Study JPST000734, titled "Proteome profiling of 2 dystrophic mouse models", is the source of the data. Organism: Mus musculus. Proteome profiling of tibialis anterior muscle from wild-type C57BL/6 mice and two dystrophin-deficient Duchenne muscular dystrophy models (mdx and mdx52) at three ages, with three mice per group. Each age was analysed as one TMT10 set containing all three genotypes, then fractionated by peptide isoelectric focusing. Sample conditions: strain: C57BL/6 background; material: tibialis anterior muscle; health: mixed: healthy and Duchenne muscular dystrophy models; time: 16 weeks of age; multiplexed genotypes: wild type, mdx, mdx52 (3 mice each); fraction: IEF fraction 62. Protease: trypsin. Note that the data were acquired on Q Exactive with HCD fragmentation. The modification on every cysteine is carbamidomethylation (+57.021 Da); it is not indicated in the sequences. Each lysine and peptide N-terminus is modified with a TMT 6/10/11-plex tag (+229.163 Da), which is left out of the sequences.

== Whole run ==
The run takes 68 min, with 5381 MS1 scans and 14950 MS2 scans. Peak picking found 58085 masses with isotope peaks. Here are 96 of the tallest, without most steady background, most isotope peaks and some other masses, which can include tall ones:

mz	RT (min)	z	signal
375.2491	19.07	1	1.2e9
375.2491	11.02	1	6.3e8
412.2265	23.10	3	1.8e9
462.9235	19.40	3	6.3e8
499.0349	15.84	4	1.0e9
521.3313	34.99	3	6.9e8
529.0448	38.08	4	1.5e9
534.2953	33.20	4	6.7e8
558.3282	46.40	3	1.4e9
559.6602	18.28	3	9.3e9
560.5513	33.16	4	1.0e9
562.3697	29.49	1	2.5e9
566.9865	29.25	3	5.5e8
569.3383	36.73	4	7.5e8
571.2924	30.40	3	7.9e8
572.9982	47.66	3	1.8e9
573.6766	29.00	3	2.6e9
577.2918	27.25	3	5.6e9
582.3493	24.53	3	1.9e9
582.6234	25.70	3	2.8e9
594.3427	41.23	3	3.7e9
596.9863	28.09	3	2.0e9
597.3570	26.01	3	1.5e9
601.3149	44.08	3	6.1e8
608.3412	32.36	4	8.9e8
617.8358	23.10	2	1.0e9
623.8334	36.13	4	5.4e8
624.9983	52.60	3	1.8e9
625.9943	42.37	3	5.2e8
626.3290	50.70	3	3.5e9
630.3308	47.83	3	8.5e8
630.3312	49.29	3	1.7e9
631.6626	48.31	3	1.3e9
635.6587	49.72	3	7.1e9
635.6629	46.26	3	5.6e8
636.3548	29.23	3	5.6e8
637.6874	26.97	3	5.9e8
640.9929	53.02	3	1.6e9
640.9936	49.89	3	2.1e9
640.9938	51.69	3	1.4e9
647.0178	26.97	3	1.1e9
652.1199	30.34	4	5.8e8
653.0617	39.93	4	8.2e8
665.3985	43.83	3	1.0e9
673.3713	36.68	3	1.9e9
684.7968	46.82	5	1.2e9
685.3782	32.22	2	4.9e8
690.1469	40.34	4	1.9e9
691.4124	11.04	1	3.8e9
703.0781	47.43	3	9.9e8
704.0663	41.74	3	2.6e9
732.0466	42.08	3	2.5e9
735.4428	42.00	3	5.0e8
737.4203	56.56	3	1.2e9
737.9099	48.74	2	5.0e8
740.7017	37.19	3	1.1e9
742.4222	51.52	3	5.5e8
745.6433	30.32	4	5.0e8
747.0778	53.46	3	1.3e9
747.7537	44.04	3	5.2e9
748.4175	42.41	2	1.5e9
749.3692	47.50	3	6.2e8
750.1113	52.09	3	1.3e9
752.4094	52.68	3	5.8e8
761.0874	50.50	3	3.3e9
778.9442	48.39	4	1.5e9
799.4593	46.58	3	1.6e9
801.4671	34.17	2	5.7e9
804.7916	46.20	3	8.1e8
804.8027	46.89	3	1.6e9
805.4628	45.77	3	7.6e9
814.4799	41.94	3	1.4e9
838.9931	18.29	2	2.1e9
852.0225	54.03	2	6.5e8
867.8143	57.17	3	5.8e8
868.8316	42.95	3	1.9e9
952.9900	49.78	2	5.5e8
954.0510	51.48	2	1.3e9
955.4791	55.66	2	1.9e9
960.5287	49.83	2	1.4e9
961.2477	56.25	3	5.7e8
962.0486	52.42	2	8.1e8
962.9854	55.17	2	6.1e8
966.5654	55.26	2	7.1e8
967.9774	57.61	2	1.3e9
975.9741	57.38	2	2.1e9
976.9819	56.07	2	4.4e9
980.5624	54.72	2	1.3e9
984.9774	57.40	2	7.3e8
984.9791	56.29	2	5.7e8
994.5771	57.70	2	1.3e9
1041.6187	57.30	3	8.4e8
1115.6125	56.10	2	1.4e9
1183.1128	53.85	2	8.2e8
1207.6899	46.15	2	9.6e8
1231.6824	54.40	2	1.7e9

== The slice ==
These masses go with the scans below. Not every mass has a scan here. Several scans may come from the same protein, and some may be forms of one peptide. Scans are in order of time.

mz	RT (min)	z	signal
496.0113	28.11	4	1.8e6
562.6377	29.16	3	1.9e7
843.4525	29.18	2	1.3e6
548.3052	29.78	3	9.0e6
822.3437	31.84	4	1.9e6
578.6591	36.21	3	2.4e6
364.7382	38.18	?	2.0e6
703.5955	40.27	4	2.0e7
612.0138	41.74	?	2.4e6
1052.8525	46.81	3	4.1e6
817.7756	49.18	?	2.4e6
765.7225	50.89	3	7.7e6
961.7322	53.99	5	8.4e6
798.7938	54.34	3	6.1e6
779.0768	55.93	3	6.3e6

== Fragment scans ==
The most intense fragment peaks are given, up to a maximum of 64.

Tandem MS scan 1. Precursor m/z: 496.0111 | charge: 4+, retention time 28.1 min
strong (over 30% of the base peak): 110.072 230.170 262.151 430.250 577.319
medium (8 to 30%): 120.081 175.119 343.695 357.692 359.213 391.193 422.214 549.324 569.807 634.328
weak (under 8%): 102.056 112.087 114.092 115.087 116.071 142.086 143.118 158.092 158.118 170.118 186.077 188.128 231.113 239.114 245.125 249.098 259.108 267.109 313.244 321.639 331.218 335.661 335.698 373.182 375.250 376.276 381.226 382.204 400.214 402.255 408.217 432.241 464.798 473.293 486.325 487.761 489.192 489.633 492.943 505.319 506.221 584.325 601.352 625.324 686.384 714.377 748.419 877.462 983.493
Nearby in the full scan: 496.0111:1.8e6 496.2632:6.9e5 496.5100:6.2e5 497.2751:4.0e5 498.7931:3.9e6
Likeliest peptide: EAFHEFQKDESR [0.99]
Source protein: Phosphorylase b kinase regulatory subunit beta (Phkb, Q7TSH2)
Fragment annotation:
175.119	y1
262.151	y2
391.193	y3
506.221	y4
432.241	y5^2
569.807	y7^2
634.328	y8^2
359.213	b1
430.250	b2
577.319	b3
714.377	b4
357.692	b4^2
422.214	b5^2
158.092	y1-NH3
245.125	y2-NH3
373.182	y3-H2O
489.192	y4-NH3
487.761	y6-NH3^2
625.324	y8-H2O^2
331.218	a1
402.255	a2
549.324	a3
686.384	a4
239.114	internal HE-CO
249.098	internal HE-H2O
267.109	internal HE
473.293	internal KD
486.325	internal QK
601.352	internal QKD
748.419	internal FQKD
102.056	imm E
110.072	imm H
112.087	imm R-NH3
120.081	imm F
230.170	intact tag

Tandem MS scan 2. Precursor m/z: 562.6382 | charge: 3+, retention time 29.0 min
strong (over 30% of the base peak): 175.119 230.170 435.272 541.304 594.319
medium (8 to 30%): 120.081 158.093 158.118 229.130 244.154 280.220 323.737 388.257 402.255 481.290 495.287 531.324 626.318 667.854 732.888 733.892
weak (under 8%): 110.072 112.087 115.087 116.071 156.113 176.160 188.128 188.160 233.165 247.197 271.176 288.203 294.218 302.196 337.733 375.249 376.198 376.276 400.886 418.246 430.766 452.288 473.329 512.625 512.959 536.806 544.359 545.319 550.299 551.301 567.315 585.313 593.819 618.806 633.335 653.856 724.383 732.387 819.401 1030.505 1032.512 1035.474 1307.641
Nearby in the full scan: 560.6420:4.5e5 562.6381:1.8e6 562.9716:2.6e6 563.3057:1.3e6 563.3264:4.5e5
Likeliest peptide: KSEGEM[+15.9949]DFLR [0.99]
Source protein: Eukaryotic translation initiation factor 3 subunit L (Eif3l, Q8QZY1)
Fragment annotation:
175.119	y1
288.203	y2
435.272	y3
550.299	y4
294.218	b1^2
337.733	b2^2
402.255	b3^2
430.766	b4^2
495.287	b5^2
626.318	b7^2
158.093	y1-NH3
271.176	y2-NH3
418.246	y3-NH3
633.335	y5-CH4SO
819.401	y7-CH4SO
1035.474	y9-CH4SO
541.304	precursor-CH4SO^3
112.087	imm R-NH3
120.081	imm F
230.170	intact tag

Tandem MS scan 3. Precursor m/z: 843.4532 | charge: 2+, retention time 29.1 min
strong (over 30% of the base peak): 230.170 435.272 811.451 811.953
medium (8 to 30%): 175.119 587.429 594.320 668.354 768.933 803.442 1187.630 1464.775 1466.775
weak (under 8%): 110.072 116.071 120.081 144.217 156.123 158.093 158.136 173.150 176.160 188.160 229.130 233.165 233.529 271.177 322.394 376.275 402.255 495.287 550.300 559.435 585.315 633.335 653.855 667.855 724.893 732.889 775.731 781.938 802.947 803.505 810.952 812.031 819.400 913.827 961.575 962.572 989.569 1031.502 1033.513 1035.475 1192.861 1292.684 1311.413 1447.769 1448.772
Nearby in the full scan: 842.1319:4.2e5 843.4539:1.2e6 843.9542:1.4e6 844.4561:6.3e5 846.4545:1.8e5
The same neutral mass as scan 2, at another charge and at about the same time. The peaks in common include scan 2's b5^2, y1, y3 and y4.
Likeliest peptide: KSEGEM[+15.9949]DFLR [0.99]
Source protein: Eukaryotic translation initiation factor 3 subunit L (Eif3l, Q8QZY1)
Fragment annotation:
175.119	y1
435.272	y3
550.300	y4
587.429	b1
803.505	b3
989.569	b5
495.287	b5^2
158.093	y1-NH3
271.177	y2-NH3
633.335	y5-CH4SO
819.400	y7-CH4SO
1035.475	y9-CH4SO
1187.630	b7-CH4SO
559.435	a1
961.575	a5
811.451	precursor-CH4SO^2
120.081	imm F
230.170	intact tag
811.953	precursor-CH4SO^2 M+1
962.572	a5 M+1

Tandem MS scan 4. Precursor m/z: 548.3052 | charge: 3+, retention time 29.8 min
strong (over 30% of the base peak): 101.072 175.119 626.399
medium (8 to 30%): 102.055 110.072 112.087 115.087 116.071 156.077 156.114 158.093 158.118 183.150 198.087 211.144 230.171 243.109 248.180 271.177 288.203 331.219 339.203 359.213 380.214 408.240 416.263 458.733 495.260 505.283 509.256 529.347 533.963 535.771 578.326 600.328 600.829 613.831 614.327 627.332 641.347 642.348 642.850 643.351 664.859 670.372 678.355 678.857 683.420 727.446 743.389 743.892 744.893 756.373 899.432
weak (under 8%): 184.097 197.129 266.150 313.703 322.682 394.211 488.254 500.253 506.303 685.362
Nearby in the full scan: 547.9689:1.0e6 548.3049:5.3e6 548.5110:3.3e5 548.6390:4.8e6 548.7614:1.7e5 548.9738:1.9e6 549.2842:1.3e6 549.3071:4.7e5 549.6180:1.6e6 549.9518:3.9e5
Likeliest peptide: EERE[+14.0157]ETPIQLR [0.65]; alternatively EEREE[+14.0157]TPIQLR [0.25]
Same sequence; the site is what is uncertain.
Source protein: Telethonin (Tcap, O70548)
Fragment annotation (best match):
175.119	y1
288.203	y2
416.263	y3
529.347	y4
626.399	y5
313.703	y5^2
727.446	y6
578.326	y9^2
642.850	y10^2
359.213	b1
488.254	b2
322.682	b3^2
394.211	b4^2
458.733	b5^2
509.256	b6^2
614.327	b8^2
678.355	b9^2
158.093	y1-NH3
271.177	y2-NH3
627.332	b3-NH3
899.432	b5-NH3
500.253	b6-H2O^2
331.219	a1
183.150	internal PI-CO
211.144	internal PI
339.203	internal PIQ
101.072	imm Q
102.055	imm E
112.087	imm R-NH3
230.171	intact tag
643.351	y10^2 M+1
678.857	b9^2 M+1

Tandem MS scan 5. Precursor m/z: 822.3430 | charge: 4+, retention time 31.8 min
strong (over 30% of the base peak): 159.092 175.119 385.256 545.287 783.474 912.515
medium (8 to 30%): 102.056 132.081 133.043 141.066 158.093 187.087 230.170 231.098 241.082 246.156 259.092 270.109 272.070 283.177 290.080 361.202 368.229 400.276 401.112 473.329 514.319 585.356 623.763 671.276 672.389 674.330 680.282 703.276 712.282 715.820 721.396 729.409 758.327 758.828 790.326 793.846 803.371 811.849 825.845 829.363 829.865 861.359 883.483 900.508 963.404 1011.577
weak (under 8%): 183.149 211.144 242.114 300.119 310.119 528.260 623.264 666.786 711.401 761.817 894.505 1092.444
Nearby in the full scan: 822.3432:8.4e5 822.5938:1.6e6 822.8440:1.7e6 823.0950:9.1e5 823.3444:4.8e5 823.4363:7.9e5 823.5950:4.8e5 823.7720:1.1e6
Likeliest peptide: HRM[+15.9949]DACCCSVGAAWGTEECEECPLR [0.99]
Source protein: Fibrillin-1 (Fbn1, Q61554)
Fragment annotation:
175.119	y1
385.256	y3
545.287	y4
674.330	y5
803.371	y6
963.404	y7
1092.444	y8
712.282	b9^2
761.817	b10^2
790.326	b11^2
825.845	b12^2
861.359	b13^2
158.093	y1-NH3
368.229	y3-NH3
528.260	y4-NH3
721.396	b4-CH4SO
703.276	b9-H2O^2
183.149	internal PL-CO
211.144	internal PL
231.098	internal TE
241.082	internal EE-H2O
259.092	internal EE
272.070	internal EC-H2O
290.080	internal EC
102.056	imm E
133.043	imm C(cam)
159.092	imm W
230.170	intact tag

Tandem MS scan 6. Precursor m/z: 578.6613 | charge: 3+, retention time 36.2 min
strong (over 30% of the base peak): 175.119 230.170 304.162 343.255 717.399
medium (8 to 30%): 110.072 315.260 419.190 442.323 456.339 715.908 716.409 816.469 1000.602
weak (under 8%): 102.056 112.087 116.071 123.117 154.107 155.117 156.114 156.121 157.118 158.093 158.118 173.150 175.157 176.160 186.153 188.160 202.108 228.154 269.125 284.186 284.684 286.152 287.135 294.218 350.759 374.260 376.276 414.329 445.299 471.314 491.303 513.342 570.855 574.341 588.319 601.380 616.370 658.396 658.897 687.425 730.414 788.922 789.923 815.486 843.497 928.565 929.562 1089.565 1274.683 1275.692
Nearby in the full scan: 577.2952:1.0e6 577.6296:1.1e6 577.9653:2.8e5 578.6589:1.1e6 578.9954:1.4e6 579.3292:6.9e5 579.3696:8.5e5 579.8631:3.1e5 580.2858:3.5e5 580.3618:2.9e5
Likeliest peptide: IICNLKDDER [0.99]
Source protein: Thioredoxin reductase 1, cytoplasmic (Txnrd1, Q9JMH6)
Fragment annotation:
175.119	y1
304.162	y2
419.190	y3
343.255	b1
456.339	b2
616.370	b3
730.414	b4
843.497	b5
658.396	b7^2
715.908	b8^2
158.093	y1-NH3
286.152	y2-H2O
287.135	y2-NH3
315.260	a1
588.319	internal KDD
102.056	imm E
112.087	imm R-NH3
230.170	intact tag
658.897	b7^2 M+1
716.409	b8^2 M+1

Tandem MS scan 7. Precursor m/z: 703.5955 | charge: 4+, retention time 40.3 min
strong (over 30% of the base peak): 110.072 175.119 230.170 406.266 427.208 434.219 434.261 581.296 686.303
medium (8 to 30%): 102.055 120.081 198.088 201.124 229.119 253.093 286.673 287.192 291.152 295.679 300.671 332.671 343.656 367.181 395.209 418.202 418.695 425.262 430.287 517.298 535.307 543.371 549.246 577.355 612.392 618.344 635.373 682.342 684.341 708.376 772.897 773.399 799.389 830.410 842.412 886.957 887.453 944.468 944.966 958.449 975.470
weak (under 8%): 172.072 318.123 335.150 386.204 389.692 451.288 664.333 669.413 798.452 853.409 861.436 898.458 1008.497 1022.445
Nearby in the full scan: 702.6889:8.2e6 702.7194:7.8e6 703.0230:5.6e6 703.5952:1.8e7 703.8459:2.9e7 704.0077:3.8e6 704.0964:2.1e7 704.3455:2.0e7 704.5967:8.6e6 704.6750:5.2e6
Likeliest peptide: GFM[+15.9949]TNGADIDECKVIHDVCR [0.99]
Source protein: Fibrillin-1 (Fbn1, Q61554)
Fragment annotation:
175.119	y1
335.150	y2
434.219	y3
549.246	y4
686.303	y5
343.656	y5^2
799.389	y6
898.458	y7
708.376	y9^2
772.897	y10^2
830.410	y11^2
886.957	y12^2
944.468	y13^2
1008.497	y15^2
287.192	b1
434.261	b2
581.296	b3
682.342	b4
853.409	b6
318.123	y2-NH3
517.298	b3-CH4SO
618.344	b4-CH4SO
664.333	b4-H2O
975.470	b8-CH4SO
1022.445	b8-NH3
406.266	a2
172.072	internal NG
201.124	internal DI-CO
229.119	internal DI
253.093	internal HD
102.055	imm E
110.072	imm H
120.081	imm F
230.170	intact tag
773.399	y10^2 M+1
887.453	y12^2 M+1
944.966	y13^2 M+1

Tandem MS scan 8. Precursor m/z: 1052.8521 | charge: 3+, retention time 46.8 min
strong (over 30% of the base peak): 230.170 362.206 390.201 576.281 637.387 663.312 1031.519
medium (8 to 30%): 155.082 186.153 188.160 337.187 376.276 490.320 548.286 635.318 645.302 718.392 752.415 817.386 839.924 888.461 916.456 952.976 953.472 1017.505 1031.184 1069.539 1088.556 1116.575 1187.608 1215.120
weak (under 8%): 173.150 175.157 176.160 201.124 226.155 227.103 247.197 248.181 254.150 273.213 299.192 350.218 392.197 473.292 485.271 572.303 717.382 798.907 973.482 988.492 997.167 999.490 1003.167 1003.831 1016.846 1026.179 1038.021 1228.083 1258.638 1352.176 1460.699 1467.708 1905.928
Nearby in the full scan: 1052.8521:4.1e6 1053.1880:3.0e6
Likeliest peptide: CWSPGVTVAPEM[+15.9949]CPIRSTEDFNK at M+1 [0.90]; alternatively CWSPGVTVAP[+15.9949]EMCPIRSTEDFNK at M+1 [0.10]
Same sequence; the site is what is uncertain.
Source protein: Fibrillin-1 (Fbn1, Q61554)
Fragment annotation (best match):
376.276	y1
490.320	y2
637.387	y3
752.415	y4
1069.539	y7
718.392	y10^2
390.201	b1
576.281	b2
663.312	b3
817.386	b5
916.456	b6
1017.505	b7
1116.575	b8
1187.608	b9
473.292	y2-NH3
645.302	b3-H2O
999.490	b7-H2O
362.206	a1
548.286	a2
635.318	a3
888.461	a6
1031.184	precursor-CH4SO^3
155.082	internal PG
201.124	internal VT
227.103	internal PE
254.150	internal PGV
230.170	intact tag
1031.519	precursor-CH4SO^3 M+1

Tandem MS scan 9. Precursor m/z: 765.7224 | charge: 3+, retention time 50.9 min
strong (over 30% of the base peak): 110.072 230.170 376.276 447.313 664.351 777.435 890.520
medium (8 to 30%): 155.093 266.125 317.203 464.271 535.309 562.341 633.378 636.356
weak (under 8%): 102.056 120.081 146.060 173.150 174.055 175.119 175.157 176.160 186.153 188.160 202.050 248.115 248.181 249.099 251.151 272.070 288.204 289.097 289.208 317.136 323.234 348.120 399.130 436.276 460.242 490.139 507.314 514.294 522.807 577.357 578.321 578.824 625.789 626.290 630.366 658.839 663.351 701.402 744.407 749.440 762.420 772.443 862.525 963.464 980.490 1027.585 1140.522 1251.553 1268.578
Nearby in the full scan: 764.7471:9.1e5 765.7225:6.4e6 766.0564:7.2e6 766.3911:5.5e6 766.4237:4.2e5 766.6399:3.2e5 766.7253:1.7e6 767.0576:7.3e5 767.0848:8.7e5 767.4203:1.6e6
Likeliest peptide: SFAELLHQCW[+31.9898]EADAK [0.90]
Source protein: Mitogen-activated protein kinase kinase kinase 20 (Map3k20, Q9ESL4)
Fragment annotation:
376.276	y1
447.313	y2
562.341	y3
633.378	y4
762.420	y5
980.490	y6
1140.522	y7
1268.578	y8
317.203	b1
464.271	b2
535.309	b3
664.351	b4
777.435	b5
890.520	b6
1027.585	b7
514.294	b7^2
578.321	b8^2
744.407	y5-H2O
963.464	y6-NH3
1251.553	y8-NH3
625.789	y8-H2O^2
289.208	a1
436.276	a2
507.314	a3
636.356	a4
749.440	a5
862.525	a6
251.151	internal LH
266.125	internal HQ
289.097	internal QC
348.120	internal W[+31.9898]E
102.056	imm E
110.072	imm H
120.081	imm F
230.170	intact tag
578.824	b8^2 M+1
626.290	y8-H2O^2 M+1

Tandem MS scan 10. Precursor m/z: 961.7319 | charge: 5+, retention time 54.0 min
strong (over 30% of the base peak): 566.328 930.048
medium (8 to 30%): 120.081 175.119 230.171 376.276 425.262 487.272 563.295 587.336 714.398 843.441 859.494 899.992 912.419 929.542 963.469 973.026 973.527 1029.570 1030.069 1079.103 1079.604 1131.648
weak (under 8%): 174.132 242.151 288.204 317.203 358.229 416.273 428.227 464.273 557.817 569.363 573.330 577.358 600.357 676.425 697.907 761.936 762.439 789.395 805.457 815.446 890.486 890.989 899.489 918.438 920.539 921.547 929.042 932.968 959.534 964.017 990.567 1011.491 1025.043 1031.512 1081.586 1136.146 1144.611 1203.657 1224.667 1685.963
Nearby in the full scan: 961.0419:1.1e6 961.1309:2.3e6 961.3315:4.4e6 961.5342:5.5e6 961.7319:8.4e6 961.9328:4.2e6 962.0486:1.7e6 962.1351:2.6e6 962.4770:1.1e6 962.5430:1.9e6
Likeliest peptide: QELNEPPKQSTSFLVLQEILESDGKGDPNKPSGFR at M+3 [0.95]
Source protein: PDZ and LIM domain protein 1 (Pdlim1, O70400)
Fragment annotation:
175.119	y1
563.295	y5
1131.648	y8
566.328	y8^2
859.494	y12^2
573.330	y12^3
1025.043	y15^2
1081.586	y16^2
358.229	b1
487.272	b2
600.357	b3
714.398	b4
843.441	b5
697.907	b8^2
761.936	b9^2
805.457	b10^2
899.489	b12^2
973.026	b13^2
1029.570	b14^2
1079.103	b15^2
557.817	y8-NH3^2
890.486	b12-H2O^2
964.017	b13-H2O^2
815.446	a5
242.151	internal LQ
569.363	internal PNK
587.336	internal DGKG
120.081	imm F
230.171	intact tag
762.439	b9^2 M+1
890.989	b12-H2O^2 M+1
899.992	b12^2 M+1
973.527	b13^2 M+1
1030.069	b14^2 M+1
1079.604	b15^2 M+1

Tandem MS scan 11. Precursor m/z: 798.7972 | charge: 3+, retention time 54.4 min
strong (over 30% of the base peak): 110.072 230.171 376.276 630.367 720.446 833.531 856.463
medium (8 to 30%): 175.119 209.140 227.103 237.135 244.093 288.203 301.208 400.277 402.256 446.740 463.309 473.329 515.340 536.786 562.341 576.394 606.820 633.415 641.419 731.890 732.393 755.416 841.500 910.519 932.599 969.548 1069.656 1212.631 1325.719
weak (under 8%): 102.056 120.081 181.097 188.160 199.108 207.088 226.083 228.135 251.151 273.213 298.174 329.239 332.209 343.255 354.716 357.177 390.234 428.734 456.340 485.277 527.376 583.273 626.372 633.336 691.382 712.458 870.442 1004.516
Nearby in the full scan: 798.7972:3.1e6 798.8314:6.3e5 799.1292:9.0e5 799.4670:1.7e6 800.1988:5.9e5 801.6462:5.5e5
Likeliest peptide: ATIDPELNEIHVLSGLSK [0.99]
Source protein: Muskelin (Mkln1, O89050)
Fragment annotation:
376.276	y1
463.309	y2
576.394	y3
633.415	y4
720.446	y5
833.531	y6
932.599	y7
1069.656	y8
301.208	b1
402.256	b2
515.340	b3
630.367	b4
856.463	b6
969.548	b7
1212.631	b9
1325.719	b10
731.890	b11^2
273.213	a1
199.108	internal PE-CO
209.140	internal HV-CO
226.083	internal NE-H2O
227.103	internal PE
228.135	internal LN
237.135	internal HV
244.093	internal NE
251.151	internal IH
357.177	internal ELN
583.273	internal PELNE
102.056	imm E
110.072	imm H
230.171	intact tag
732.393	b11^2 M+1

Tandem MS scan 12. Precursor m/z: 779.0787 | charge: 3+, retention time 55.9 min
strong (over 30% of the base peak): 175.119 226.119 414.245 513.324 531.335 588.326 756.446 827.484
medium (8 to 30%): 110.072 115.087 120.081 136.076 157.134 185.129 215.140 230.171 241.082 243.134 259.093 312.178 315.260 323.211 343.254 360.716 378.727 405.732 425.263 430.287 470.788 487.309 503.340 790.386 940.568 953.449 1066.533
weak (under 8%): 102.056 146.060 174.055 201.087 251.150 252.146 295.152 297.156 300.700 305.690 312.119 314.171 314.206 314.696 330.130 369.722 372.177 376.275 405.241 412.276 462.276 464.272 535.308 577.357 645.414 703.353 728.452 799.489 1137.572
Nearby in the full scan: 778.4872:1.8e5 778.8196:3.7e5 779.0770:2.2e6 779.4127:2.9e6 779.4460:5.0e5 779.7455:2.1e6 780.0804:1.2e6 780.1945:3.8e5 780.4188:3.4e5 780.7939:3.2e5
Likeliest peptide: ISTPQALEEALYSDYLHR [0.99]
Source protein: Cell growth regulator with RING finger domain protein 1 (Cgrrf1, Q8BMJ7)
Fragment annotation:
175.119	y1
312.178	y2
425.263	y3
588.326	y4
703.353	y5
790.386	y6
953.449	y7
1066.533	y8
1137.572	y9
343.254	b1
430.287	b2
531.335	b3
756.446	b5
827.484	b6
940.568	b7
295.152	y2-NH3
412.276	b2-H2O
513.324	b3-H2O
315.260	a1
503.340	a3
728.452	a5
799.489	a6
157.134	internal AL-CO
185.129	internal AL
201.087	internal EA
215.140	internal LE-CO
226.119	internal PQ
241.082	internal EE-H2O
243.134	internal LE
251.150	internal LH
259.093	internal EE
297.156	internal PQA
312.119	internal EEA-H2O
314.171	internal ALE
330.130	internal EEA
372.177	internal LEE
102.056	imm E
110.072	imm H
136.076	imm Y
230.171	intact tag

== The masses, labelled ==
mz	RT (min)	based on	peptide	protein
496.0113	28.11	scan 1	EAFHEFQKDESR	Phkb
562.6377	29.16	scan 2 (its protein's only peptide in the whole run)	KSEGEM[+15.9949]DFLR	Eif3l (rests on one peptide)
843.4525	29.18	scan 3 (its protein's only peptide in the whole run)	KSEGEM[+15.9949]DFLR	Eif3l (rests on one peptide)
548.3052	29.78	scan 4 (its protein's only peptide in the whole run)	EERE[+14.0157]ETPIQLR (site uncertain)	Tcap (rests on one peptide)
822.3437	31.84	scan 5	HRM[+15.9949]DACCCSVGAAWGTEECEECPLR	Fbn1
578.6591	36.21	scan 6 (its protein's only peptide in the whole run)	IICNLKDDER	Txnrd1 (rests on one peptide)
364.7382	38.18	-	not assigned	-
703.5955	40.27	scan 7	GFM[+15.9949]TNGADIDECKVIHDVCR	Fbn1
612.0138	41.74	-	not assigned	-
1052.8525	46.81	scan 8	CWSPGVTVAPEM[+15.9949]CPIRSTEDFNK at M+1 (site uncertain)	Fbn1
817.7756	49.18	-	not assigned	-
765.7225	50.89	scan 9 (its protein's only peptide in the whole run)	SFAELLHQCW[+31.9898]EADAK	Map3k20 (rests on one peptide)
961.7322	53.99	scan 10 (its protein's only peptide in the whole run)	QELNEPPKQSTSFLVLQEILESDGKGDPNKPSGFR at M+3	Pdlim1 (rests on one peptide)
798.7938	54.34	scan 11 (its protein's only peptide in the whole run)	ATIDPELNEIHVLSGLSK	Mkln1 (rests on one peptide)
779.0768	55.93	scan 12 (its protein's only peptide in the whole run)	ISTPQALEEALYSDYLHR	Cgrrf1 (rests on one peptide)

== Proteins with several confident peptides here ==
- Scans 5, 7 and 8: 3 peptides of Fibrillin-1 (Fbn1, Q61554). These scans cover residues 365-387, 977-1001 and 2397-2416 of its 2873 residues.